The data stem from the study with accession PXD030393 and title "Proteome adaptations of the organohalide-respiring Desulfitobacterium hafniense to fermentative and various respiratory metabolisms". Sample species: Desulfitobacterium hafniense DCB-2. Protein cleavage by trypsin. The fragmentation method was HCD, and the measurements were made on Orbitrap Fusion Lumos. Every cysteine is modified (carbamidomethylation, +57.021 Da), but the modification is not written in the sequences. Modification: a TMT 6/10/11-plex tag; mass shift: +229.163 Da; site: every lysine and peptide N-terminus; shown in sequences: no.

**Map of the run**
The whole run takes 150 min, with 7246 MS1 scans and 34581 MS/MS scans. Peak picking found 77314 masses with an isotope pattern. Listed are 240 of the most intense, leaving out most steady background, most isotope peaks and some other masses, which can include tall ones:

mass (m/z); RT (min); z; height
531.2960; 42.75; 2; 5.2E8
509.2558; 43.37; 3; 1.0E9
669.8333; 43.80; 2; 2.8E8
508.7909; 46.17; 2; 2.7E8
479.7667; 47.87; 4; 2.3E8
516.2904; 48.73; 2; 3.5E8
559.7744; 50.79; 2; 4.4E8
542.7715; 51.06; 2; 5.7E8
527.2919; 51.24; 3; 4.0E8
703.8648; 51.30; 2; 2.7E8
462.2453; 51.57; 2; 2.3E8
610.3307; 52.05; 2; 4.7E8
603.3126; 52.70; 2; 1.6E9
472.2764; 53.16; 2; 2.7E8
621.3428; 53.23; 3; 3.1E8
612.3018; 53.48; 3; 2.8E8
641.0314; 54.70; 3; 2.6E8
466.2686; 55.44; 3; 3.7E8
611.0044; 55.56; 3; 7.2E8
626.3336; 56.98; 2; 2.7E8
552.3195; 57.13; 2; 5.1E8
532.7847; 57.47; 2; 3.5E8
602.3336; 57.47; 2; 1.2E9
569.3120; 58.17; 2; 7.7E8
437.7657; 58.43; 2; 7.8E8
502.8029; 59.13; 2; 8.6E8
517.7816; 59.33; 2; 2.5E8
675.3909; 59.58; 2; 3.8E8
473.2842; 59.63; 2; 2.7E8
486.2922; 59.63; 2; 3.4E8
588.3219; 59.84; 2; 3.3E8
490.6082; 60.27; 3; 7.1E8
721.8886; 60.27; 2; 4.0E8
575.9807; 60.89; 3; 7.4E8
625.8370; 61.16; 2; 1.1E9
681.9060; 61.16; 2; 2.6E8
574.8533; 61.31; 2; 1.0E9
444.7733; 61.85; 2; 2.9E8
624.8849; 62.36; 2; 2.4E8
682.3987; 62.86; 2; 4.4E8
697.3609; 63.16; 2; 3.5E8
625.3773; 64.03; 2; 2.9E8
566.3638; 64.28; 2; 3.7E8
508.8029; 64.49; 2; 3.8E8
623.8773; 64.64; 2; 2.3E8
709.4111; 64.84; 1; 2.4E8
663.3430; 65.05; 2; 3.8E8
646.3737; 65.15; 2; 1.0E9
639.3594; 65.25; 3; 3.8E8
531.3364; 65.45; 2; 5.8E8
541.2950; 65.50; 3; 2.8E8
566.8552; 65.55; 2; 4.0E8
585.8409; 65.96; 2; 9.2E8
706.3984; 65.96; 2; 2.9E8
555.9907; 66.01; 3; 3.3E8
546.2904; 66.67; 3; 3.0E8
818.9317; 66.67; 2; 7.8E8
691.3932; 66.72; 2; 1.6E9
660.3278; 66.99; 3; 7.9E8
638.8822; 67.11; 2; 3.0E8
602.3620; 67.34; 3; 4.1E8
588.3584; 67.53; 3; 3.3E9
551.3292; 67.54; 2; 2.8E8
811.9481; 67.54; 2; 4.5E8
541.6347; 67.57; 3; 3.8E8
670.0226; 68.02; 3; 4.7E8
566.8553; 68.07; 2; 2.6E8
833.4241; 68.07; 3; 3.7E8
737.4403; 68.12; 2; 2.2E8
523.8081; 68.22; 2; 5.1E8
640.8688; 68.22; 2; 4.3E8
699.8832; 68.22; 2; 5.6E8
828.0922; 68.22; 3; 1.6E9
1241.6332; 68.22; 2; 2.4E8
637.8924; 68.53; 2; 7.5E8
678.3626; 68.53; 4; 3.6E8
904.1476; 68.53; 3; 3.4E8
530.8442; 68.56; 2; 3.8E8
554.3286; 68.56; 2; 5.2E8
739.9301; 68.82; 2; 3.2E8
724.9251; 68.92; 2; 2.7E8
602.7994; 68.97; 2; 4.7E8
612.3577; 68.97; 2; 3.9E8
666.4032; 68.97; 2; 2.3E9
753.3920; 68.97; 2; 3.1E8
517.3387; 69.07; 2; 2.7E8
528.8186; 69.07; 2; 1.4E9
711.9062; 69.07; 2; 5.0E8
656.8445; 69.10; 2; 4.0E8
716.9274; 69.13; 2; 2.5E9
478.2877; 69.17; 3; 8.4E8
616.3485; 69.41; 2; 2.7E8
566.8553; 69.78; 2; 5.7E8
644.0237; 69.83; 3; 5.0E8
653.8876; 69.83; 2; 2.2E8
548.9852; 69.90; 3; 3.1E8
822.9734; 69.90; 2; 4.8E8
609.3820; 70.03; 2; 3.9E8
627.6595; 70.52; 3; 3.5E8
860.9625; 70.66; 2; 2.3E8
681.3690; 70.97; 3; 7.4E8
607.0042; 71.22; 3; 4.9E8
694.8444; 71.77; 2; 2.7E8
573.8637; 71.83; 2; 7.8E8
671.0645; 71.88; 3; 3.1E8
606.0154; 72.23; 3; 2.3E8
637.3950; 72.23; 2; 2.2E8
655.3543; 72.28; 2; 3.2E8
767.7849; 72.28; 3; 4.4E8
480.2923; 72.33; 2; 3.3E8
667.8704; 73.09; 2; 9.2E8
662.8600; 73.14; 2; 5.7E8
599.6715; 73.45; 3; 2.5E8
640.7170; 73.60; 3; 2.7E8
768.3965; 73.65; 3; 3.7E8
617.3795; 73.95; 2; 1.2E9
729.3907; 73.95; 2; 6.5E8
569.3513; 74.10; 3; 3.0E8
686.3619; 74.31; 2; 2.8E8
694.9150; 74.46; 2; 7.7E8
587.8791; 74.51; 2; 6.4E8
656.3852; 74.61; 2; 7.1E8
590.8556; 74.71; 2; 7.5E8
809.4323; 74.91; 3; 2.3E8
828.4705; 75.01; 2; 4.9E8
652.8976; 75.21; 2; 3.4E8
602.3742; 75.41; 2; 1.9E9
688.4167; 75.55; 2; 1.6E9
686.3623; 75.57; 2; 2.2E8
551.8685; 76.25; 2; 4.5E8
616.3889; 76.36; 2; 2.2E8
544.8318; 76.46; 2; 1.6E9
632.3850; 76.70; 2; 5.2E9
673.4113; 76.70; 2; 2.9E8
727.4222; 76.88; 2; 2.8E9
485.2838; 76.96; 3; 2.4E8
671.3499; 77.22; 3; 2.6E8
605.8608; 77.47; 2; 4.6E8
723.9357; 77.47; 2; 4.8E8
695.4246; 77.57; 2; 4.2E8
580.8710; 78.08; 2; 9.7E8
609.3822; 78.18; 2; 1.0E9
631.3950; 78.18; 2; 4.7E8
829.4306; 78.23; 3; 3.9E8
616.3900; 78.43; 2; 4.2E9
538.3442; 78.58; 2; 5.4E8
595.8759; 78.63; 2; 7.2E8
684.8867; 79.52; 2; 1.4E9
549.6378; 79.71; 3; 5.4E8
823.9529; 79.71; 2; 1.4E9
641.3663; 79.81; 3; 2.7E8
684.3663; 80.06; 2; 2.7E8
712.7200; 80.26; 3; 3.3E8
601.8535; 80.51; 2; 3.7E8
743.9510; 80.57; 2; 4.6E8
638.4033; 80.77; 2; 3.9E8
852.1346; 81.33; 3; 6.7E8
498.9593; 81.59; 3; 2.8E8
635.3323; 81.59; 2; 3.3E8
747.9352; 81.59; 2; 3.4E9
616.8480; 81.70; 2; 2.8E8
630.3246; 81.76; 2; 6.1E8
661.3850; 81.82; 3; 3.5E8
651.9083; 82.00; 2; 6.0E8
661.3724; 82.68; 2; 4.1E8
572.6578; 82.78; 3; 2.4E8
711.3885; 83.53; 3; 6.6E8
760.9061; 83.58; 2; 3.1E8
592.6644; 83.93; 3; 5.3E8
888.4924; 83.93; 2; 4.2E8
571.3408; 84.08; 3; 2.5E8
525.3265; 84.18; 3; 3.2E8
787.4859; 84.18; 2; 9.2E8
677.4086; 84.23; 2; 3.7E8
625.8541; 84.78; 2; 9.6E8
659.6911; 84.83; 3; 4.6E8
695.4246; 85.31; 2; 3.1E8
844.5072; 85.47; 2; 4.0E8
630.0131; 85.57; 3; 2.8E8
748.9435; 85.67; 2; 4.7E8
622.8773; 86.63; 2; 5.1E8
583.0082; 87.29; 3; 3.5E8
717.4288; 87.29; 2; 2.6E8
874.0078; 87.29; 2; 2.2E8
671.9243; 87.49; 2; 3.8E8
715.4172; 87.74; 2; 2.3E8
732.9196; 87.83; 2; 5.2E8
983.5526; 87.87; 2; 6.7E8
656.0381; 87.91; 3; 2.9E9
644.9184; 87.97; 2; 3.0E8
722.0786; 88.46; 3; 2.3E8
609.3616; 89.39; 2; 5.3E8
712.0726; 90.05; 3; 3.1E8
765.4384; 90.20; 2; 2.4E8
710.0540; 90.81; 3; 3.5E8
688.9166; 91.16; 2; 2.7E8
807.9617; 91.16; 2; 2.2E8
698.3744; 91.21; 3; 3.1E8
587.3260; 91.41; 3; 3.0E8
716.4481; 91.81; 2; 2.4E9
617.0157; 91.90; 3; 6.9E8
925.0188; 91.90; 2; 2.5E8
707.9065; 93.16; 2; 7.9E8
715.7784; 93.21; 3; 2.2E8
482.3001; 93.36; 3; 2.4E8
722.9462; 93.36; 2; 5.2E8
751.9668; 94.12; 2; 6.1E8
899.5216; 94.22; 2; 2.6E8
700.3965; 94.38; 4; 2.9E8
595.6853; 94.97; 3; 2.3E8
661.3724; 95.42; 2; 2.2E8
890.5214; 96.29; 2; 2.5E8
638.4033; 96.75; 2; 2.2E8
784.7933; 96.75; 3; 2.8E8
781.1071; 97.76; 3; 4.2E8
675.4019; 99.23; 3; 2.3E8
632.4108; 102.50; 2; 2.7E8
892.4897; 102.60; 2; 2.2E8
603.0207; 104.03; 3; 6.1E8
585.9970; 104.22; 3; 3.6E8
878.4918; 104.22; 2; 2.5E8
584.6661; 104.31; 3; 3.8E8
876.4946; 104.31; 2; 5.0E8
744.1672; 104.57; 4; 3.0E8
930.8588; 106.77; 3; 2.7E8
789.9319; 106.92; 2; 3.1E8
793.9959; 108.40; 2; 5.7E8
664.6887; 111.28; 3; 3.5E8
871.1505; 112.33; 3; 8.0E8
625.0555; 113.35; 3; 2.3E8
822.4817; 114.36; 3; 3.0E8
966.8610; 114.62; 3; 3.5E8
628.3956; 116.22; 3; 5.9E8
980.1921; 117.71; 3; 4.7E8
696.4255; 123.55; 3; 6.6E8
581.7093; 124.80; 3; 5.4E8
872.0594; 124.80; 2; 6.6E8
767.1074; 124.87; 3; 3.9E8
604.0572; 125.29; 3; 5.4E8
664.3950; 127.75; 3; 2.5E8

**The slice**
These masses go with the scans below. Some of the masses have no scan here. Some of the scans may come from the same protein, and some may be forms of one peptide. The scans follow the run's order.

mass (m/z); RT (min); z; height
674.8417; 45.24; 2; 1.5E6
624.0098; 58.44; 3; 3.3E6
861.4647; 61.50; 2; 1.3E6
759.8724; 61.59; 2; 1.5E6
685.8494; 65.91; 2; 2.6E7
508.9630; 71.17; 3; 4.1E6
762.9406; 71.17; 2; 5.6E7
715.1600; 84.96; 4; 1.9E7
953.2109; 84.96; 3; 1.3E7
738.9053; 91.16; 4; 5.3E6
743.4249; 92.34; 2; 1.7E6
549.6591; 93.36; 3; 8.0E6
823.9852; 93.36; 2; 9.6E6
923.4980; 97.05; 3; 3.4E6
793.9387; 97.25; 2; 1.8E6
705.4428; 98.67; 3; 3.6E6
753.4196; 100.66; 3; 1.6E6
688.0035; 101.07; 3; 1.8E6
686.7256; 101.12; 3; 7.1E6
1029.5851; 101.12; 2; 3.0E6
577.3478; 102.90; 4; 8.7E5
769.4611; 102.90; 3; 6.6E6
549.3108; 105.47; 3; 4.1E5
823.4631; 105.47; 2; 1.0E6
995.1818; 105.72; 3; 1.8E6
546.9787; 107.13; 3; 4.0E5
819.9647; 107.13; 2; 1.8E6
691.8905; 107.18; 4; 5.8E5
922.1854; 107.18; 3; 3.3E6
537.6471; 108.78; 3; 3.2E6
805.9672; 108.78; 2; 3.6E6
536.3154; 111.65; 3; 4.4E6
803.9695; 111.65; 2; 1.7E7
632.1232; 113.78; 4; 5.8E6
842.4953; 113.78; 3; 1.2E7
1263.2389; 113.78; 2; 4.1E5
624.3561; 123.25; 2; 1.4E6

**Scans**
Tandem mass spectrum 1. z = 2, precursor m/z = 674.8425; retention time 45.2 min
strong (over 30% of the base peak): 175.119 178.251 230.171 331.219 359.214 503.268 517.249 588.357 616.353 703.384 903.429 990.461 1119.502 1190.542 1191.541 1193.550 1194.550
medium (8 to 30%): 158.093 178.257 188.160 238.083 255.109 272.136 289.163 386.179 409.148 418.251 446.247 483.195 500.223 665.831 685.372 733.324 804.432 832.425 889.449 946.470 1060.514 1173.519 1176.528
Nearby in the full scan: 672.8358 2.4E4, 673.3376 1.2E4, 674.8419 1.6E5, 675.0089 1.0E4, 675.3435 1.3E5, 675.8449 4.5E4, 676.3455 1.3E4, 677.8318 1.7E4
Plausible peptides:
#1 ESGLSEGGNNR - high, 99%
From: Transcriptional regulator, CdaR (Dhaf_0545, B8FUW6)
Fragment assignments:
158.093  y1-NH3
175.119  y1
230.171  tag ion
272.136  y2-NH3
289.163  y2
331.219  a1
359.214  b1
386.179  y3-NH3
418.251  a2
446.247  b2
500.223  y5-NH3
503.268  b3
517.249  y5
588.357  a4
616.353  b4
665.831  p-H2O(2+)
685.372  b5-H2O
703.384  b5
733.324  y7
804.432  a6
832.425  b6
889.449  b7
903.429  y9
946.470  b8
990.461  y10
1060.514  b9

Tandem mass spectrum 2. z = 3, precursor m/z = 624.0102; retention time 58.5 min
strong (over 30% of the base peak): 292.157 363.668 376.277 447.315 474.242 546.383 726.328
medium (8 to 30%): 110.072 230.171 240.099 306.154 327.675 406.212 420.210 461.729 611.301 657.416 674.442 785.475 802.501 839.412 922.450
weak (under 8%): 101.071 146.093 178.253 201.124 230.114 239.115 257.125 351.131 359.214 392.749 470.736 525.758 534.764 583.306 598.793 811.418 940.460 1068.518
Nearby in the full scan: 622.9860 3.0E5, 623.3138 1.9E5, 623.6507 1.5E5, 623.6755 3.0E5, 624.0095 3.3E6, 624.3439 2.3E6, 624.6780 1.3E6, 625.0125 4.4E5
Plausible peptides:
#1 EDHDLTQQQVAK - high, 99%
From: Transcriptional regulator, XRE family (Dhaf_0513, B8FUT4)
Fragment assignments:
101.071  Q immonium
110.072  H immonium
230.114  TQ internal
230.171  tag ion
257.125  QQ internal
306.154  b3(2+)
359.214  b1
363.668  b4(2+)
376.277  y1
420.210  b5(2+)
447.315  y2
461.729  b6-H2O(2+)
470.736  b6(2+)
474.242  b2
525.758  b7-H2O(2+)
534.764  b7(2+)
546.383  y3
583.306  a3
598.793  b8(2+)
611.301  b3
657.416  y4-NH3
674.442  y4
726.328  b4
785.475  y5-NH3
802.501  y5
811.418  a5
839.412  b5
922.450  b6-H2O
940.460  b6
1068.518  b7

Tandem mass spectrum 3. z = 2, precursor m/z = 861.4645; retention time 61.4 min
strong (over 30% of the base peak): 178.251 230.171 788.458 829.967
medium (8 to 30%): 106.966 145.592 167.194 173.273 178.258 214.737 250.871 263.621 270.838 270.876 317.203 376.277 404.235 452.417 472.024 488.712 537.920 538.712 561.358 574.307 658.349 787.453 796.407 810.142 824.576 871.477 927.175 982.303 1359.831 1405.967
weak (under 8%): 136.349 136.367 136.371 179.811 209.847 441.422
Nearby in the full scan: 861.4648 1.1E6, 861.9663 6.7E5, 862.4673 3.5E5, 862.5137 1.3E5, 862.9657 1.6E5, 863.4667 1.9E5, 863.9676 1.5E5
Plausible peptides:
#1 SQEM[Oxidation]LTPEGQK - medium, 70%
From: ATP-dependent 6-phosphofructokinase (pfkA, B8FYU5), if the peptide is right
Fragment assignments:
230.171  tag ion
317.203  b1
376.277  y1
561.358  y3
574.307  b3
787.453  y5
871.477  y6-NH3

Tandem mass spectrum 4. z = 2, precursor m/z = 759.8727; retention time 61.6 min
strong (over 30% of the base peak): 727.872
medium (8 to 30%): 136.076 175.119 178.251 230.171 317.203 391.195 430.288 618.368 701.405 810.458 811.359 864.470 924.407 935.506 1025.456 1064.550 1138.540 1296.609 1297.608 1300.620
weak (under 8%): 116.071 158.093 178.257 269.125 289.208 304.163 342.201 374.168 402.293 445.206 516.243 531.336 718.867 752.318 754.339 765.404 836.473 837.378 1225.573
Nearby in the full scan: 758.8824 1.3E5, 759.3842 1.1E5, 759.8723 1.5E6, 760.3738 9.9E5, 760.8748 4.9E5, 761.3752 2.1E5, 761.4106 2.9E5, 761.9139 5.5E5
Plausible peptides:
#1 SLTSM[Oxidation]YAESER - high, 99%
From: histidine kinase (Dhaf_1006, B8FYH9)
Fragment assignments:
136.076  Y immonium
158.093  y1-NH3
175.119  y1
230.171  tag ion
289.208  a1
304.163  y2
317.203  b1
374.168  y3-NH3
391.195  y3
402.293  a2
430.288  b2
531.336  b3
618.368  b4
701.405  b5-CH4SO
727.872  p-CH4SO(2+)
754.339  y6
765.404  b5
837.378  y7-CH4SO
864.470  b6-CH4SO
924.407  y8-CH4SO
935.506  b7-CH4SO
1025.456  y9-CH4SO
1064.550  b8-CH4SO
1138.540  y10-CH4SO

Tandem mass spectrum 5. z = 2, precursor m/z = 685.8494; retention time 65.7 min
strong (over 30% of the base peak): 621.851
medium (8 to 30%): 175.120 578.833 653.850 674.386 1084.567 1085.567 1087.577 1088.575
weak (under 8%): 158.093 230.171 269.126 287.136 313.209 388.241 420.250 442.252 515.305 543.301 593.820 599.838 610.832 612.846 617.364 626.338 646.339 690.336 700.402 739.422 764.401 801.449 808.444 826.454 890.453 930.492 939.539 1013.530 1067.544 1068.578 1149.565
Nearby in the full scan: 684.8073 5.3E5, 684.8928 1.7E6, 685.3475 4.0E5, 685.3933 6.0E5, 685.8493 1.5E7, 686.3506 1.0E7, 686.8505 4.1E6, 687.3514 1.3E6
Plausible peptides:
#1 M[Oxidation]ETM[Oxidation]ISLER - fairly high, 90%
From: Molybdopterin molybdenumtransferase (Dhaf_4098, B8FTL5)
Fragment assignments:
158.093  y1-NH3
175.120  y1
230.171  tag ion
287.136  y2-NH3
442.252  b2-CH4SO
543.301  b3-CH4SO
617.364  y5
653.850  p-CH4SO(2+)
690.336  b4-CH4SO
700.402  y6-CH4SO
764.401  y6
801.449  y7-CH4SO
890.453  b6-CH4SO
930.492  y8-CH4SO
1067.544  b7

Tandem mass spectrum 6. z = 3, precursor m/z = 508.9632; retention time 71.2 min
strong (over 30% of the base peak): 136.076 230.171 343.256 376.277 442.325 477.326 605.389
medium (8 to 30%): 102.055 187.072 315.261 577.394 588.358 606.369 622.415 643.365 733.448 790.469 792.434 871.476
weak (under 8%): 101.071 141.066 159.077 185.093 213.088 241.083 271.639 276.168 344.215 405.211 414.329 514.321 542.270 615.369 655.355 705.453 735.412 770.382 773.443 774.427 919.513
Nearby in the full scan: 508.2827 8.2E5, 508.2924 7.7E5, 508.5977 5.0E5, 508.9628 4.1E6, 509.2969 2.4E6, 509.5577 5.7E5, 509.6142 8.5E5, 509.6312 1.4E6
Plausible peptides:
#1 IVYQGEETK - high, 99%
From: Molybdopterin molybdenumtransferase (Dhaf_4098, B8FTL5)
Fragment assignments:
101.071  Q immonium
102.055  E immonium
136.076  Y immonium
159.077  GE-CO internal
187.072  GE internal
230.171  tag ion
315.261  a1
343.256  b1
376.277  y1
414.329  a2
442.325  b2
477.326  y2
577.394  a3
588.358  y3-H2O
605.389  b3
606.369  y3
705.453  a4
733.448  b4
735.412  y4
773.443  b5-NH3
774.427  y5-H2O
790.469  b5
792.434  y5
919.513  b6

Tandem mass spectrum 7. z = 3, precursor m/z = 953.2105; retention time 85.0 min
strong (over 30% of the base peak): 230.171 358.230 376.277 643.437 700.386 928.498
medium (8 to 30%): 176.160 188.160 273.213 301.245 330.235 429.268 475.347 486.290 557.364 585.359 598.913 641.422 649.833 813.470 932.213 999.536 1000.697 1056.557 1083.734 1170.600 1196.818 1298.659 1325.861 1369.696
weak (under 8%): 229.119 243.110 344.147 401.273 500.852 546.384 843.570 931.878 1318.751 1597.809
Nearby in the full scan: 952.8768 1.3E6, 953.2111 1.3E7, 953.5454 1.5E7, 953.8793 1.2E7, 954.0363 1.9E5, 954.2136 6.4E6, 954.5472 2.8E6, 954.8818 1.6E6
Plausible peptides:
#1 QAGVDIDAGNQAVELM[Oxidation]KPAVK - high, 99%
From: Phosphoribosylformylglycinamidine cyclo-ligase (purM, B8FP03)
Fragment assignments:
229.119  DI internal
230.171  tag ion
243.110  NQ internal
330.235  a1
344.147  DID internal
358.230  b1
376.277  y1
401.273  a2
429.268  b2
475.347  y2
486.290  b3
500.852  y5(2+)
546.384  y3
557.364  a4
585.359  b4
643.437  y4
700.386  b5
813.470  b6
928.498  b7
931.878  p-CH4SO(3+)
932.213  p-CH4SO(3+)+i
999.536  b8
1000.697  y5
1056.557  b9
1083.734  y6-CH4SO
1170.600  b10
1196.818  y7-CH4SO
1298.659  b11
1325.861  y8-CH4SO
1369.696  b12
1597.809  b14

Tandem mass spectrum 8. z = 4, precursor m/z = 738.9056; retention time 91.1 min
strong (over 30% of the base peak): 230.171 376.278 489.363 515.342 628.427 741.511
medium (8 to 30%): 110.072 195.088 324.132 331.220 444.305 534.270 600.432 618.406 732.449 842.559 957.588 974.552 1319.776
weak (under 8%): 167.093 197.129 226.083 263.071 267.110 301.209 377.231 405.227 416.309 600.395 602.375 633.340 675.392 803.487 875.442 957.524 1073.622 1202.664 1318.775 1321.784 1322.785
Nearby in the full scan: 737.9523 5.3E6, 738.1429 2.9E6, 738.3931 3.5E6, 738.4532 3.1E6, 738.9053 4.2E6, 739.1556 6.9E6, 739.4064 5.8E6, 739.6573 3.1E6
Plausible peptides:
#1 TIAIITDM[Oxidation]NQPLGHEVGNANEIK - high, 99%
From: Pyrimidine-nucleoside phosphorylase (Dhaf_3447, B8FPN3)
Fragment assignments:
110.072  H immonium
167.093  GH-CO internal
195.088  GH internal
230.171  tag ion
263.071  DM[Oxidation] internal
267.110  HE internal
324.132  GHE internal
331.220  b1
376.278  y1
405.227  PLGH internal
416.309  a2
444.305  b2
489.363  y2
515.342  b3
534.270  PLGHE internal
600.395  y3-H2O
600.432  a4
618.406  y3
628.427  b4
633.340  PLGHEV internal
732.449  y4
741.511  b5
803.487  y5
842.559  b6
957.524  y7-NH3
957.588  b7
974.552  y7
1073.622  y8
1202.664  y9

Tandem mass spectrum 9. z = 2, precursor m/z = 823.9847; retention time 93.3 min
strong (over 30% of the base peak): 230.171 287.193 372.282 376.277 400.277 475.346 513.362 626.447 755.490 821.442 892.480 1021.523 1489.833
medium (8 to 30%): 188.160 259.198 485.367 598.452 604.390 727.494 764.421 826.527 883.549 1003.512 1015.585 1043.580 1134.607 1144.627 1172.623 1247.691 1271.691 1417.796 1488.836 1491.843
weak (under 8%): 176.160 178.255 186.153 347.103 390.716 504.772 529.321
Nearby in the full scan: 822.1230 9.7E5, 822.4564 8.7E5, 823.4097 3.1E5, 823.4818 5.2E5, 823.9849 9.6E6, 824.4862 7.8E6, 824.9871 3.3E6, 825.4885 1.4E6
Plausible peptides:
#1 GLLLEAGCEVK - high, 99%
From: Molybdopterin molybdenumtransferase (Dhaf_4098, B8FTL5)
Fragment assignments:
230.171  tag ion
259.198  a1
287.193  b1
347.103  GCE internal
372.282  a2
376.277  y1
400.277  b2
475.346  y2
485.367  a3
513.362  b3
598.452  a4
604.390  y3
626.447  b4
727.494  a5
755.490  b5
764.421  y4
821.442  y5
826.527  b6
883.549  b7
892.480  y6
1003.512  y7-H2O
1015.585  a8
1021.523  y7
1043.580  b8
1134.607  y8
1144.627  a9
1172.623  b9
1247.691  y9
1271.691  b10

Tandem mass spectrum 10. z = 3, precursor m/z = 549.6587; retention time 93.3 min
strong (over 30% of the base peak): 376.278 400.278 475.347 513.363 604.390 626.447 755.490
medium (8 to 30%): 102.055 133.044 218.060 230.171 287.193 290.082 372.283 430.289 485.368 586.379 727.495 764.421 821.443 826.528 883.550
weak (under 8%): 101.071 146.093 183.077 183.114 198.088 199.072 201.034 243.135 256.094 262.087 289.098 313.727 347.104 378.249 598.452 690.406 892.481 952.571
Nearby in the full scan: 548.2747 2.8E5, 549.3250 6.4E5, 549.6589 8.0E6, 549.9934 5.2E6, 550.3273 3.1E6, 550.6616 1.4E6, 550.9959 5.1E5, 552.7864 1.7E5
The same neutral mass as scan 9, in a different charge state and at about the same time. Recurring here: scan 9's b6, b7, y1, y2, y3, y4, y5 and y6.
Plausible peptides:
#1 GLLLEAGCEVK - high, 99%
From: Molybdopterin molybdenumtransferase (Dhaf_4098, B8FTL5)
Fragment assignments:
102.055  E immonium
133.044  C(cam) immonium
218.060  GC internal
230.171  tag ion
243.135  LE internal
262.087  CE-CO internal
287.193  b1
289.098  AGC internal
290.082  CE internal
347.104  GCE internal
372.283  a2
376.278  y1
400.278  b2
475.347  y2
485.368  a3
513.363  b3
586.379  y3-H2O
598.452  a4
604.390  y3
626.447  b4
727.495  a5
755.490  b5
764.421  y4
821.443  y5
826.528  b6
883.550  b7
892.481  y6

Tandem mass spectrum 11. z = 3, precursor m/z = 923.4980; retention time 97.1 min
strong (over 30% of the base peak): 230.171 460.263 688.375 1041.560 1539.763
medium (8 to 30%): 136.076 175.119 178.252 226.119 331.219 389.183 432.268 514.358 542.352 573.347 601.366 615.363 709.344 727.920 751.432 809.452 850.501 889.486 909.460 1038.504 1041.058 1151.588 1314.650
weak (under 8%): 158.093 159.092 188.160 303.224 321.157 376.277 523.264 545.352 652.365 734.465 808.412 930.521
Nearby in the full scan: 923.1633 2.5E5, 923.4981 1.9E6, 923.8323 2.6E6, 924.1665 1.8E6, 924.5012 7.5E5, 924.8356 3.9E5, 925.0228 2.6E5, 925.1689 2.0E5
Plausible peptides:
#1 TEIDPSKPQYIETVWGAGYR - high, 99%
From: Stage 0 sporulation protein A homolog (Dhaf_2918, B8FYL8)
Fragment assignments:
136.076  Y immonium
158.093  y1-NH3
159.092  W immonium
175.119  y1
226.119  PQ internal
230.171  tag ion
303.224  a1
321.157  y2-NH3
331.219  b1
389.183  PQY internal
432.268  a2
460.263  b2
523.264  y5
542.352  PSK internal
545.352  a3
573.347  b3
615.363  b7(2+)
688.375  b4
709.344  y6
727.920  b9(2+)
808.412  y7
809.452  b10(2+)
909.460  y8
930.521  b12(2+)
1038.504  y9
1041.058  y16(2+)
1041.560  y16(2+)+i
1151.588  y10
1314.650  y11
1539.763  y13

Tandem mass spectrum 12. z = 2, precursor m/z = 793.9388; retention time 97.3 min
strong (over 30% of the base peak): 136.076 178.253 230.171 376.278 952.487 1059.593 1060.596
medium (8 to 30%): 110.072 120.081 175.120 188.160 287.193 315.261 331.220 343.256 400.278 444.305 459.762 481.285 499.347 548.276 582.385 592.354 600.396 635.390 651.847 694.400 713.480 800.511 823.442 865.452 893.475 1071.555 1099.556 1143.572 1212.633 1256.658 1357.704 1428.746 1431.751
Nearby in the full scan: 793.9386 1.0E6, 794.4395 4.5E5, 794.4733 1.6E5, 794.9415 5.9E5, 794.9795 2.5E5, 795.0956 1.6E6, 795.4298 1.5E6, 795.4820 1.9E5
Plausible peptides:
#1 TIYSEEFLLSR - high, 99%
From: AAA ATPase (Dhaf_0558, B8FUX9)
Fragment assignments:
120.081  F immonium
136.076  Y immonium
175.120  y1
230.171  tag ion
331.220  b1
444.305  b2
635.390  y5
694.400  b4
823.442  b5
893.475  y7
952.487  b6
1071.555  a7
1099.556  b7
1143.572  y9
1212.633  b8
1256.658  y10

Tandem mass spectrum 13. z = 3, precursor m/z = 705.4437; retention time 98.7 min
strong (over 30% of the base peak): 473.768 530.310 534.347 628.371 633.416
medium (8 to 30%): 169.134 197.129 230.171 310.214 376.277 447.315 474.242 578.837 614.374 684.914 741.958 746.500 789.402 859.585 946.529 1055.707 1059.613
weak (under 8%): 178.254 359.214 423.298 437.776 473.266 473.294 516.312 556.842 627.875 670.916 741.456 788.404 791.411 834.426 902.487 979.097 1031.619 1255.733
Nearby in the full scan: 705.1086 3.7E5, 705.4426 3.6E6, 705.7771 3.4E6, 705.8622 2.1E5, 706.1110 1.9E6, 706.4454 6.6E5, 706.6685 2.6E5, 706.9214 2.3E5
Plausible peptides:
#1 EDKDIPVLLVSAK - high, 99%
From: Stage 0 sporulation protein A homolog (Dhaf_2918, B8FYL8)
Fragment assignments:
169.134  PV-CO internal
197.129  PV internal
230.171  tag ion
310.214  IPV internal
359.214  b1
376.277  y1
423.298  IPVL internal
447.315  y2
473.294  DK internal
473.768  b4(2+)
474.242  b2
530.310  b5(2+)
534.347  y3
578.837  b6(2+)
628.371  b7(2+)
633.416  y4
684.914  b8(2+)
741.456  b9(2+)
741.958  b9(2+)+i
746.500  y5
859.585  y6
946.529  b4
1031.619  a5
1055.707  y8
1059.613  b5
1255.733  b7

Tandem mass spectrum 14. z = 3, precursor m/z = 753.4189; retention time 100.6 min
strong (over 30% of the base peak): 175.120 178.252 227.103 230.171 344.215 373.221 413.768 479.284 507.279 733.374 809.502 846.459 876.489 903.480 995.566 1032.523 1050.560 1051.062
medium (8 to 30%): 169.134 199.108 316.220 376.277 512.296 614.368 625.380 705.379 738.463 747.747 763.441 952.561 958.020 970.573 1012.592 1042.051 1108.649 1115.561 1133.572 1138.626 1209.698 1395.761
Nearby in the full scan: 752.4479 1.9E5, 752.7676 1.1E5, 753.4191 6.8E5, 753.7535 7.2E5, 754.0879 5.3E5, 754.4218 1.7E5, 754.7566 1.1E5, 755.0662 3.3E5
Plausible peptides:
#1 NYPELGETLGEALIRPTR - high, 99%
From: Phosphoribosylformylglycinamidine cyclo-ligase (purM, B8FP03)
Fragment assignments:
175.120  y1
199.108  PT internal
227.103  PE internal
230.171  tag ion
316.220  a1
344.215  b1
373.221  y3
413.768  y7(2+)
479.284  a2
507.279  b2
512.296  y4-NH3
625.380  y5-NH3
705.379  a4
733.374  b4
738.463  y6-NH3
747.747  p-NH3(3+)
763.441  y14(2+)
809.502  y7-NH3
846.459  b5
876.489  y16(2+)
903.480  b6
958.020  y17(2+)
995.566  y9-NH3
1012.592  y9
1032.523  b7
1108.649  y10-NH3
1115.561  b8-H2O
1133.572  b8
1209.698  y11-NH3
1395.761  y13-NH3

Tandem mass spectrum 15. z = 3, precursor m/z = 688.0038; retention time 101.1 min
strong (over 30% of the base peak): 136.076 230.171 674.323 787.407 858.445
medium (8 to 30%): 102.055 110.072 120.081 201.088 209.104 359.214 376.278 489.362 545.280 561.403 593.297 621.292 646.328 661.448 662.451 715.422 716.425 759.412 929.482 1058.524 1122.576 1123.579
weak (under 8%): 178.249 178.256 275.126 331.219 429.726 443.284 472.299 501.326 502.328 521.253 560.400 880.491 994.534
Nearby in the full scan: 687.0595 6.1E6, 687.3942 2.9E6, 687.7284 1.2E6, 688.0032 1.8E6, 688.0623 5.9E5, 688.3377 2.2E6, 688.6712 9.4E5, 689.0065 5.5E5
Plausible peptides:
#1 EGEELAAEAFGAHHAFF - high, 99%
From: Orn/Lys/Arg decarboxylase major region (Dhaf_0181, B8FZG6)
Fragment assignments:
102.055  E immonium
110.072  H immonium
120.081  F immonium
201.088  AE internal
209.104  AH internal
230.171  tag ion
275.126  HH internal
331.219  a1
359.214  b1
521.253  y4
545.280  b3
646.328  a4
674.323  b4
759.412  a5
787.407  b5
858.445  b6
929.482  b7
1058.524  b8

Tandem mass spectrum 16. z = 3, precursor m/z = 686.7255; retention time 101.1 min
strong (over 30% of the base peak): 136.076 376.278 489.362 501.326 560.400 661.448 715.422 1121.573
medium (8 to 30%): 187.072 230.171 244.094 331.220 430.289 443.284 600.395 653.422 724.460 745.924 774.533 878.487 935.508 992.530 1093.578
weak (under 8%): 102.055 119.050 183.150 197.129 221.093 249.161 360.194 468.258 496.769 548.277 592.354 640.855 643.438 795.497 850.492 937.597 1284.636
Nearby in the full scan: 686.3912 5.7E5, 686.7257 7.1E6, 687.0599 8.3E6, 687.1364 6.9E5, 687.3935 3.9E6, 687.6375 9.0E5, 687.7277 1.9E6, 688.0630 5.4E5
Plausible peptides:
#1 TVAVDYGGEYLTAIK - high, 99%
From: Hut operon positive regulatory protein (Dhaf_3396, B8FPI2)
Fragment assignments:
102.055  E immonium
136.076  Y immonium
187.072  GE internal
221.093  YG internal
230.171  tag ion
244.094  GGE internal
331.220  b1
376.278  y1
430.289  b2
489.362  y2
501.326  b3
560.400  y3
600.395  b4
643.438  y4-H2O
661.448  y4
715.422  b5
774.533  y5
850.492  a6
878.487  b6
935.508  b7
937.597  y6
992.530  b8
1093.578  a9
1121.573  b9
1284.636  b10

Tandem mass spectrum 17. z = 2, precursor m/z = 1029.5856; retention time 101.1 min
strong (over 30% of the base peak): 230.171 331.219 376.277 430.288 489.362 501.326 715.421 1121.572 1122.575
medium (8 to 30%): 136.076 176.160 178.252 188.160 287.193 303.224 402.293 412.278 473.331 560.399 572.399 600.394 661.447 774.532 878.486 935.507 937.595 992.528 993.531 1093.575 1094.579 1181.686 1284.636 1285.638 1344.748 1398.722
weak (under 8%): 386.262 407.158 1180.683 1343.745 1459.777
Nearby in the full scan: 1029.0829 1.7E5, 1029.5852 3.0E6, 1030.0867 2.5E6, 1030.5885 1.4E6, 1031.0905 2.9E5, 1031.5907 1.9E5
Same neutral mass as scan 16, at another charge and at about the same time. Recurring here: that scan's b9, b10, y1, y2, y3, y4, y5 and y6.
Plausible peptides:
#1 TVAVDYGGEYLTAIK - high, 99%
From: Hut operon positive regulatory protein (Dhaf_3396, B8FPI2)
Fragment assignments:
136.076  Y immonium
230.171  tag ion
303.224  a1
331.219  b1
376.277  y1
402.293  a2
407.158  YGGE internal
412.278  b2-H2O
430.288  b2
473.331  a3
489.362  y2
501.326  b3
560.399  y3
572.399  a4
600.394  b4
661.447  y4
715.421  b5
774.532  y5
878.486  b6
935.507  b7
937.595  y6
992.528  b8
993.531  b8+i
1093.575  a9
1094.579  a9+i
1121.572  b9
1122.575  b9+i
1180.683  y9
1181.686  y9+i
1284.636  b10
1343.745  y10

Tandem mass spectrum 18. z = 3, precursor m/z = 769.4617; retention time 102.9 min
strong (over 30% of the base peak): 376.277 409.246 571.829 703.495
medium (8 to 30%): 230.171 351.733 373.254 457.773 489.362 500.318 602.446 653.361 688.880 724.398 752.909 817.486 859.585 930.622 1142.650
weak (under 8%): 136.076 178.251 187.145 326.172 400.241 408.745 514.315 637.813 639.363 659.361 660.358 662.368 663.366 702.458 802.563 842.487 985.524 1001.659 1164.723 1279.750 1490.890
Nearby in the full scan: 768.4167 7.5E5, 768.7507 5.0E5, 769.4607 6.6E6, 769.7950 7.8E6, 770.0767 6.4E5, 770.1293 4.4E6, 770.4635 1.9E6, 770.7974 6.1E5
Plausible peptides:
#1 KDDPIDYAAGVTLLK - high, 99%
From: Pyrimidine-nucleoside phosphorylase (Dhaf_3447, B8FPN3)
Fragment assignments:
136.076  Y immonium
230.171  tag ion
326.172  DPI internal
351.733  b2(2+)
376.277  y1
400.241  b3-H2O(2+)
409.246  b3(2+)
457.773  b4(2+)
489.362  y2
514.315  b5(2+)
571.829  b6(2+)
602.446  y3
653.361  b7(2+)
688.880  b8(2+)
702.458  b2
703.495  y4
724.398  b9(2+)
752.909  b10(2+)
802.563  y5
817.486  b3
859.585  y6
930.622  y7
1001.659  y8
1142.650  b6
1164.723  y9
1279.750  y10

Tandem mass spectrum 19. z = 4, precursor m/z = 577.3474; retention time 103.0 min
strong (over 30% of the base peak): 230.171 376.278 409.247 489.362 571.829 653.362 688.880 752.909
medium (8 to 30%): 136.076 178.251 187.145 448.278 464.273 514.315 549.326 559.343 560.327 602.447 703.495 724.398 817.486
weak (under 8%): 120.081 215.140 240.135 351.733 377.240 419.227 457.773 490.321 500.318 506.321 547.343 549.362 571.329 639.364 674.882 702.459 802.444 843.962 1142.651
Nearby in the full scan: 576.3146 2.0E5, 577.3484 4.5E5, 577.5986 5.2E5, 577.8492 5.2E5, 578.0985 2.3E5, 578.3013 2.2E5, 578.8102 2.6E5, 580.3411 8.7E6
Same neutral mass as scan 18, in a different charge state and at about the same time. Shared peaks include that scan's b7(2+), b8(2+), b9(2+), b10(2+), y1, y2, y3 and y4.
Plausible peptides:
#1 KDDPIDYAAGVTLLK - high, 99%
From: Pyrimidine-nucleoside phosphorylase (Dhaf_3447, B8FPN3)
Fragment assignments:
136.076  Y immonium
187.145  TL-CO internal
215.140  TL internal
230.171  tag ion
351.733  b2(2+)
376.278  y1
409.247  b3(2+)
457.773  b4(2+)
489.362  y2
514.315  b5(2+)
571.829  b6(2+)
602.447  y3
653.362  b7(2+)
688.880  b8(2+)
702.459  b2
703.495  y4
724.398  b9(2+)
752.909  b10(2+)
802.444  b11(2+)
817.486  b3
843.962  b12-H2O(2+)
1142.651  b6

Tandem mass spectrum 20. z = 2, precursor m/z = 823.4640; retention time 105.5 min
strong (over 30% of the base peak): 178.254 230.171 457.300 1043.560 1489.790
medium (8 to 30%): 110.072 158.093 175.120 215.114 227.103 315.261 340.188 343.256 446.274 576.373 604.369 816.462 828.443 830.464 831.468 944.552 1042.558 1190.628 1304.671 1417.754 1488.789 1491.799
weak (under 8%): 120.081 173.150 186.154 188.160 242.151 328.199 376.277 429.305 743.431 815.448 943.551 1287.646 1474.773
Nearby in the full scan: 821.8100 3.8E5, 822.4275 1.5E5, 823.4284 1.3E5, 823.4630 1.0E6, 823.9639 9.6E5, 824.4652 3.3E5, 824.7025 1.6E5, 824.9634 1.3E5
Plausible peptides:
#1 LNFPELQETLGR - high, 99%
From: AAA ATPase (Dhaf_0558, B8FUX9)
Fragment assignments:
120.081  F immonium
158.093  y1-NH3
175.120  y1
215.114  y2-NH3
230.171  tag ion
315.261  a1
328.199  y3-NH3
340.188  PEL internal
343.256  b1
429.305  a2
446.274  y4
457.300  b2
576.373  a3
604.369  b3
816.462  y7
830.464  b5
831.468  b5+i
943.551  b6
1042.558  y9

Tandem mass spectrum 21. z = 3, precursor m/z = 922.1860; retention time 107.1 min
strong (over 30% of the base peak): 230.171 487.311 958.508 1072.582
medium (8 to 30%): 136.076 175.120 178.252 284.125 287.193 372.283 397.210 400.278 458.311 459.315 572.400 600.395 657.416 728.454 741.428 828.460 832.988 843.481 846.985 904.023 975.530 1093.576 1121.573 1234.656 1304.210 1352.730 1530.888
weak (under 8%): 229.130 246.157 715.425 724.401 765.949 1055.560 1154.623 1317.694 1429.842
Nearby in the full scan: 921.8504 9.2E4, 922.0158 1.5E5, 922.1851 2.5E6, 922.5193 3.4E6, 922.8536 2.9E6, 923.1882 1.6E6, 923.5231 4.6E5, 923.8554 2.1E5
Plausible peptides:
#1 GLSLGADDYITKPFSPGELVAR - high, 99%
From: Stage 0 sporulation protein A homolog (Dhaf_2918, B8FYL8)
Fragment assignments:
136.076  Y immonium
175.120  y1
229.130  y2-NH3
230.171  tag ion
246.157  y2
284.125  PGE internal
287.193  b1
372.283  a2
397.210  PGEL internal
400.278  b2
458.311  y4
459.315  a3
487.311  b3
572.400  a4
600.395  b4
657.416  b5
715.425  y11(2+)
724.401  y7-NH3
728.454  b6
741.428  y7
765.949  y12(2+)
828.460  y8
843.481  b7
846.985  b12(2+)
904.023  y14(2+)
958.508  b8
975.530  y9
1055.560  y10-NH3
1072.582  y10
1093.576  a9
1121.573  b9
1234.656  b10
1317.694  b11-H2O
1429.842  y11
1530.888  y12

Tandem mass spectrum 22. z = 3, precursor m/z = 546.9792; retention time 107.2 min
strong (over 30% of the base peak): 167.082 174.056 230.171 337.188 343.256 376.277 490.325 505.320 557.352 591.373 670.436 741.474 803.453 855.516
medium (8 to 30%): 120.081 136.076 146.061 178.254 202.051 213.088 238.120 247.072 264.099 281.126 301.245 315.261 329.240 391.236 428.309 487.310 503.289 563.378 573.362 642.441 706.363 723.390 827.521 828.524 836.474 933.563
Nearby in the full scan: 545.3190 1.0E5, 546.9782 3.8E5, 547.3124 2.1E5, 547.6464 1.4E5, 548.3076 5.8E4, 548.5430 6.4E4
Plausible peptides:
#1 IFTPDLW[Dioxidation]EK - fairly high, 90%
From: Phosphoribosylformylglycinamidine cyclo-ligase (purM, B8FP03)
Fragment assignments:
120.081  F immonium
230.171  tag ion
315.261  a1
343.256  b1
376.277  y1
487.310  y2-H2O
490.325  b2
505.320  y2
563.378  a3
573.362  b3-H2O
591.373  b3
706.363  y3-NH3
723.390  y3
803.453  b5
836.474  y4

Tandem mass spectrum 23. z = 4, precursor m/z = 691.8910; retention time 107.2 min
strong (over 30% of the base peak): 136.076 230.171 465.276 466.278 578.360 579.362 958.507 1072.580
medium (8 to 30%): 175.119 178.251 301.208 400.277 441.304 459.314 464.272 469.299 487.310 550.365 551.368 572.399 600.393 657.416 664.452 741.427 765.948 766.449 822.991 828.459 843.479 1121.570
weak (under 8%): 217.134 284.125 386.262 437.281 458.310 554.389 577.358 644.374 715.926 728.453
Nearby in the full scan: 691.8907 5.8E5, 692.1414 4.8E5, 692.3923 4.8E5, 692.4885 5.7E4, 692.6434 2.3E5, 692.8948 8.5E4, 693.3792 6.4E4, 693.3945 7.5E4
Same neutral mass as scan 21, at another charge and at about the same time. The peaks in common include that scan's b8, b9, y1, y4, y7, y8, y10 and y12(2+).
Plausible peptides:
#1 GLSLGADDYITKPFSPGELVAR - high, 99%
From: Stage 0 sporulation protein A homolog (Dhaf_2918, B8FYL8)
Fragment assignments:
136.076  Y immonium
175.119  y1
230.171  tag ion
284.125  PGE internal
400.277  b2
458.310  y4
459.314  a3
469.299  b3-H2O
487.310  b3
572.399  a4
600.393  b4
644.374  y6
657.416  b5
728.453  b6
741.427  y7
765.948  y12(2+)
828.459  y8
843.479  b7
958.507  b8
1072.580  y10
1121.570  b9

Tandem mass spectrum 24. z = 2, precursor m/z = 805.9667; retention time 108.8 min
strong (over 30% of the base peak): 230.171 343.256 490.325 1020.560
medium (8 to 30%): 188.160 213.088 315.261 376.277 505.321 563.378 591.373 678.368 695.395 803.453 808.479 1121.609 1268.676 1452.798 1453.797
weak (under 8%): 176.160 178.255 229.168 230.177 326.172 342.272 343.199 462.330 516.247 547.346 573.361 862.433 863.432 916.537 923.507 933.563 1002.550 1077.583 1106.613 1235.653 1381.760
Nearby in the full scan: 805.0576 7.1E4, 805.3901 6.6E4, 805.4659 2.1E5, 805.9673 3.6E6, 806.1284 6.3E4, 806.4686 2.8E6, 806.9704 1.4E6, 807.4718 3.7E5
Against scan 22, this peptide measures about 28.00 Da lighter. Recurring here: scan 22's b1, b2, b3, b5, y1 and y2. Shifted by that mass: that scan's y3 to 695.395, y4 to 808.479.
Plausible peptides:
#1 IFTPDLW[Trp->Kynurenin]EK - fairly high, 90%
From: Phosphoribosylformylglycinamidine cyclo-ligase (purM, B8FP03)
Fragment assignments:
213.088  PD internal
230.171  tag ion
315.261  a1
326.172  PDL internal
343.256  b1
376.277  y1
462.330  a2
490.325  b2
505.321  y2
516.247  PDLW[Trp->Kynurenin] internal
563.378  a3
573.361  b3-H2O
591.373  b3
678.368  y3-NH3
695.395  y3
803.453  b5
808.479  y4
916.537  b6
923.507  y5
1002.550  y6-H2O
1020.560  y6
1106.613  b7
1121.609  y7
1235.653  b8
1268.676  y8

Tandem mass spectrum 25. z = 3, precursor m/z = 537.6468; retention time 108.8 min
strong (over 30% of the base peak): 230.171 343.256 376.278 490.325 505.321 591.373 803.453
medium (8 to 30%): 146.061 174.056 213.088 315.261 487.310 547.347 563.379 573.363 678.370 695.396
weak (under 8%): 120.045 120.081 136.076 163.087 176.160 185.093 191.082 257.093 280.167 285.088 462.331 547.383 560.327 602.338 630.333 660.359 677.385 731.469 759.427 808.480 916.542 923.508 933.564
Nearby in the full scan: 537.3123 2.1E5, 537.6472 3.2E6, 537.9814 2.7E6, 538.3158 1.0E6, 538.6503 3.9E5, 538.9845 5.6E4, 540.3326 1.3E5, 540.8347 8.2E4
Same neutral mass as scan 24, in a different charge state and at about the same time. Shared peaks include scan 24's b3, b5, b6, y1, y2, y3, y4 and y5.
Plausible peptides:
#1 IFTPDLW[Trp->Kynurenin]EK - fairly high, 90%
From: Phosphoribosylformylglycinamidine cyclo-ligase (purM, B8FP03)
Fragment assignments:
120.081  F immonium
185.093  PD-CO internal
213.088  PD internal
230.171  tag ion
315.261  a1
343.256  b1
376.278  y1
462.331  a2
487.310  y2-H2O
490.325  b2
505.321  y2
563.379  a3
573.363  b3-H2O
591.373  b3
677.385  y3-H2O
678.370  y3-NH3
695.396  y3
803.453  b5
808.480  y4
916.542  b6
923.508  y5

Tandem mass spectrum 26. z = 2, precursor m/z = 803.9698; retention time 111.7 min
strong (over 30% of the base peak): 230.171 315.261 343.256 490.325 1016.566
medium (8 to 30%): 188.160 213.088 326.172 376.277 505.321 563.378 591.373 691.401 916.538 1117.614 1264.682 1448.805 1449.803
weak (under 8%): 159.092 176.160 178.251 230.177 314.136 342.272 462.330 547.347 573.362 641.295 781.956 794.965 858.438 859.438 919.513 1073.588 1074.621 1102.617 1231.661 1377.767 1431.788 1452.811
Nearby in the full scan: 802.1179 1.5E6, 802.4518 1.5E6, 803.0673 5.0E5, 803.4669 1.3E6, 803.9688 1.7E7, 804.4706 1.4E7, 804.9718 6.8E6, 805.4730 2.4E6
Compared with scan 25, the neutral mass is about 3.99 Da lighter. Shared peaks include scan 25's b1, b2, b3, b6, y1 and y2. Shifted by that mass: that scan's y3 to 691.401, y5 to 919.513.
Plausible peptides:
#1 IFTPDLWEK - high, 99%
From: Phosphoribosylformylglycinamidine cyclo-ligase (purM, B8FP03)
Fragment assignments:
159.092  W immonium
213.088  PD internal
230.171  tag ion
314.136  TPD internal
315.261  a1
326.172  PDL internal
343.256  b1
376.277  y1
462.330  a2
490.325  b2
505.321  y2
563.378  a3
573.362  b3-H2O
591.373  b3
641.295  PDLWE internal
691.401  y3
794.965  p-H2O(2+)
916.538  b6
919.513  y5
1016.566  y6
1074.621  a7
1102.617  b7
1117.614  y7
1231.661  b8
1264.682  y8

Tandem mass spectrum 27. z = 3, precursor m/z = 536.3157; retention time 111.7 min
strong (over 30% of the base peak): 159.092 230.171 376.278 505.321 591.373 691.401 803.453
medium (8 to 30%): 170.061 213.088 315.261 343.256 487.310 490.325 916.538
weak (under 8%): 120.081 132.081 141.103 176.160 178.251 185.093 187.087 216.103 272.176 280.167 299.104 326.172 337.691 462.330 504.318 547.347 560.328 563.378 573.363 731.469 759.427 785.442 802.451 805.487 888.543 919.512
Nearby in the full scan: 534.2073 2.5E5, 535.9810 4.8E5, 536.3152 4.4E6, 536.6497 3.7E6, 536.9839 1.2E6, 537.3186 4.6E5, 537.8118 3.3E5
The same neutral mass as scan 26, in a different charge state and at about the same time. Shared peaks include scan 26's b1, b2, b3, b6, y1, y2, y3 and y5.
Plausible peptides:
#1 IFTPDLWEK - high, 99%
From: Phosphoribosylformylglycinamidine cyclo-ligase (purM, B8FP03)
Fragment assignments:
120.081  F immonium
159.092  W immonium
185.093  PD-CO internal
213.088  PD internal
230.171  tag ion
315.261  a1
326.172  PDL internal
337.691  y3-NH3(2+)
343.256  b1
376.278  y1
462.330  a2
487.310  y2-H2O
490.325  b2
505.321  y2
563.378  a3
573.363  b3-H2O
591.373  b3
691.401  y3
785.442  b5-H2O
803.453  b5
888.543  a6
916.538  b6
919.512  y5

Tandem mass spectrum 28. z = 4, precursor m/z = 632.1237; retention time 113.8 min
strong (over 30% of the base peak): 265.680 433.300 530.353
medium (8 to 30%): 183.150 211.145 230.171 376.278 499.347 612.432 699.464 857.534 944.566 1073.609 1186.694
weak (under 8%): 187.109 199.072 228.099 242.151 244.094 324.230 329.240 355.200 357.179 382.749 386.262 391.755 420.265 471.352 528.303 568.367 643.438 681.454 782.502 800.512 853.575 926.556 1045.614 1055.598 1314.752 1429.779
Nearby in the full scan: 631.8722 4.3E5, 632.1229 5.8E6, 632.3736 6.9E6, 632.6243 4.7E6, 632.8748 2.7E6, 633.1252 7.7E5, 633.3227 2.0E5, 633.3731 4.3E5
Plausible peptides:
#1 VGILSTGSELQDVGSPLLPGK - high, 99%
From: Molybdopterin molybdenumtransferase (Dhaf_4098, B8FTL5)
Fragment assignments:
183.150  PL-CO internal
211.145  PL internal
230.171  tag ion
242.151  LQ internal
244.094  QD internal
265.680  y3(2+)
324.230  PLL internal
329.240  b1
355.200  GSPL internal
357.179  LQD internal
376.278  y1
386.262  b2
433.300  y2
471.352  a3
499.347  b3
530.353  y3
612.432  b4
643.438  y4
681.454  b5-H2O
699.464  b5
782.502  b6-H2O
800.512  b6
853.575  y6
857.534  b7
926.556  b8-H2O
944.566  b8
1045.614  a9
1055.598  b9-H2O
1073.609  b9
1186.694  b10
1314.752  b11
1429.779  b12

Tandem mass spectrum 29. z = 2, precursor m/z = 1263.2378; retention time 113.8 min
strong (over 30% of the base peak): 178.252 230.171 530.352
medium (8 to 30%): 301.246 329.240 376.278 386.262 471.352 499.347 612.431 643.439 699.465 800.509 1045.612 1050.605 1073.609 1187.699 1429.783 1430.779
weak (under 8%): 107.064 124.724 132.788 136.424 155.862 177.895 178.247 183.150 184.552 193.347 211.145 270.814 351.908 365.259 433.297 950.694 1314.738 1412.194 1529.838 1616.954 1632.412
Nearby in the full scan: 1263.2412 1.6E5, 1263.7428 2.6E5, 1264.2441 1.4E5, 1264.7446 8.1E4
Same neutral mass as scan 28, at another charge and at about the same time. Recurring here: that scan's b6, b9, b11, b12, y1, y2, y3 and y4.
Plausible peptides:
#1 VGILSTGSELQDVGSPLLPGK - high, 99%
From: Molybdopterin molybdenumtransferase (Dhaf_4098, B8FTL5)
Fragment assignments:
183.150  PL-CO internal
211.145  PL internal
230.171  tag ion
301.246  a1
329.240  b1
376.278  y1
386.262  b2
433.297  y2
471.352  a3
499.347  b3
530.352  y3
612.431  b4
643.439  y4
699.465  b5
800.509  b6
1045.612  a9
1073.609  b9
1314.738  b11
1429.783  b12
1430.779  b12+i

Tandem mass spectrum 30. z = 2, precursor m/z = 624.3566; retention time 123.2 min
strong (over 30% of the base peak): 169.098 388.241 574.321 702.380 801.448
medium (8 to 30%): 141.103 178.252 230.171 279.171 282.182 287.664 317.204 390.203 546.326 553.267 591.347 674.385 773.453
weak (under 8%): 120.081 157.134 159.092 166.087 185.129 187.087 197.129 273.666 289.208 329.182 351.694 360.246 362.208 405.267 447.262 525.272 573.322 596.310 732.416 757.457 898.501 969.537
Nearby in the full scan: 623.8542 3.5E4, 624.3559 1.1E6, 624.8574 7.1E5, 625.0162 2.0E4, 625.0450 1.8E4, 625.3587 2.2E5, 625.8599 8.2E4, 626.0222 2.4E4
Plausible peptides:
#1 SAWQVPALF - high, 99%
From: Phosphoribosylformylglycinamidine cyclo-ligase (purM, B8FP03)
Fragment assignments:
120.081  F immonium
141.103  PA-CO internal
157.134  AL-CO internal
159.092  W immonium
166.087  y1
169.098  PA internal
185.129  AL internal
197.129  VP internal
230.171  tag ion
279.171  y2
282.182  PAL internal
289.208  a1
317.204  b1
360.246  a2
388.241  b2
447.262  y4
546.326  y5
574.321  b3
674.385  y6
702.380  b4
773.453  a5
801.448  b5
898.501  b6
969.537  b7

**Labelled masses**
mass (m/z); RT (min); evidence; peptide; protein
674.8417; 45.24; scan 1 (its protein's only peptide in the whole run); ESGLSEGGNNR; Transcriptional regulator, CdaR (B8FUW6) (rests on one peptide)
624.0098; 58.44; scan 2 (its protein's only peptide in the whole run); EDHDLTQQQVAK; Transcriptional regulator, XRE family (B8FUT4) (rests on one peptide)
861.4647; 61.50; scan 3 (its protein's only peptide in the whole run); SQEM[Oxidation]LTPEGQK (uncertain); pfkA, if the peptide is right (rests on one peptide)
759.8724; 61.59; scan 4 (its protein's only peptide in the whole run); SLTSM[Oxidation]YAESER; histidine kinase (B8FYH9) (rests on one peptide)
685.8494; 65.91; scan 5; M[Oxidation]ETM[Oxidation]ISLER; Molybdopterin molybdenumtransferase (B8FTL5)
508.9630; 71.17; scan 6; IVYQGEETK; Molybdopterin molybdenumtransferase (B8FTL5)
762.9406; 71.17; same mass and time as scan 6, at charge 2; IVYQGEETK; Molybdopterin molybdenumtransferase (B8FTL5)
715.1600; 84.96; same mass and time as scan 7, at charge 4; QAGVDIDAGNQAVELM[Oxidation]KPAVK; purM
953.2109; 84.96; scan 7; QAGVDIDAGNQAVELM[Oxidation]KPAVK; purM
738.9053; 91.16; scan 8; TIAIITDM[Oxidation]NQPLGHEVGNANEIK; Pyrimidine-nucleoside phosphorylase (B8FPN3)
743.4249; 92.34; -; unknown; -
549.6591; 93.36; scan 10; GLLLEAGCEVK; Molybdopterin molybdenumtransferase (B8FTL5)
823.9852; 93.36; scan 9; GLLLEAGCEVK; Molybdopterin molybdenumtransferase (B8FTL5)
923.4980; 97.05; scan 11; TEIDPSKPQYIETVWGAGYR; Stage 0 sporulation protein A homolog (B8FYL8)
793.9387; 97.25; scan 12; TIYSEEFLLSR; AAA ATPase (B8FUX9)
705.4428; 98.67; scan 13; EDKDIPVLLVSAK; Stage 0 sporulation protein A homolog (B8FYL8)
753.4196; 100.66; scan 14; NYPELGETLGEALIRPTR; purM
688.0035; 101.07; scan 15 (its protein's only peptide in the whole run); EGEELAAEAFGAHHAFF; Orn/Lys/Arg decarboxylase major region (B8FZG6) (rests on one peptide)
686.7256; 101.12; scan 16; TVAVDYGGEYLTAIK; Hut operon positive regulatory protein (B8FPI2)
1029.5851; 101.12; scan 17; TVAVDYGGEYLTAIK; Hut operon positive regulatory protein (B8FPI2)
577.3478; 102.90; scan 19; KDDPIDYAAGVTLLK; Pyrimidine-nucleoside phosphorylase (B8FPN3)
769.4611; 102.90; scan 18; KDDPIDYAAGVTLLK; Pyrimidine-nucleoside phosphorylase (B8FPN3)
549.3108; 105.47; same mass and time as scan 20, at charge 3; LNFPELQETLGR; AAA ATPase (B8FUX9)
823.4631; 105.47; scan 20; LNFPELQETLGR; AAA ATPase (B8FUX9)
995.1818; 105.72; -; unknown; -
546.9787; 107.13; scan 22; IFTPDLW[Dioxidation]EK; purM
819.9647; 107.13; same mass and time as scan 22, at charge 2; IFTPDLW[Dioxidation]EK; purM
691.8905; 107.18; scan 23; GLSLGADDYITKPFSPGELVAR; Stage 0 sporulation protein A homolog (B8FYL8)
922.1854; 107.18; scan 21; GLSLGADDYITKPFSPGELVAR; Stage 0 sporulation protein A homolog (B8FYL8)
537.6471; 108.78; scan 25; IFTPDLW[Trp->Kynurenin]EK; purM
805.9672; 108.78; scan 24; IFTPDLW[Trp->Kynurenin]EK; purM
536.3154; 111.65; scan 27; IFTPDLWEK; purM
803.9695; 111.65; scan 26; IFTPDLWEK; purM
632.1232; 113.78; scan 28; VGILSTGSELQDVGSPLLPGK; Molybdopterin molybdenumtransferase (B8FTL5)
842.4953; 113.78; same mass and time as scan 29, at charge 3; VGILSTGSELQDVGSPLLPGK; Molybdopterin molybdenumtransferase (B8FTL5)
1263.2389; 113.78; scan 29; VGILSTGSELQDVGSPLLPGK; Molybdopterin molybdenumtransferase (B8FTL5)
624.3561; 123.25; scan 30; SAWQVPALF; purM

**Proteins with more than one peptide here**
- Scans 5, 6, 9, 10, 28 and 29: 4 peptides of Molybdopterin molybdenumtransferase (Dhaf_4098, B8FTL5). These scans cover residues 1-9, 133-141, 177-197 and 208-218 of its 404 residues.
- Scans 7, 14, 22, 24, 25, 26, 27 and 30: 4 peptides of Phosphoribosylformylglycinamidine cyclo-ligase (purM, B8FP03). These scans cover residues 7-27, 197-223 and 268-276 of its 339 residues.
- Scans 8, 18 and 19: 2 peptides of Pyrimidine-nucleoside phosphorylase (Dhaf_3447, B8FPN3). These scans cover residues 232-254 and 368-382 of its 430 residues.
- Scans 11, 13, 21 and 23: 3 peptides of Stage 0 sporulation protein A homolog (Dhaf_2918, B8FYL8). These scans cover residues 69-81, 90-111 and 210-229 of its 232 residues.
- Scans 12 and 20: 2 peptides of AAA ATPase (Dhaf_0558, B8FUX9). These scans cover residues 144-154 and 246-257 of its 333 residues.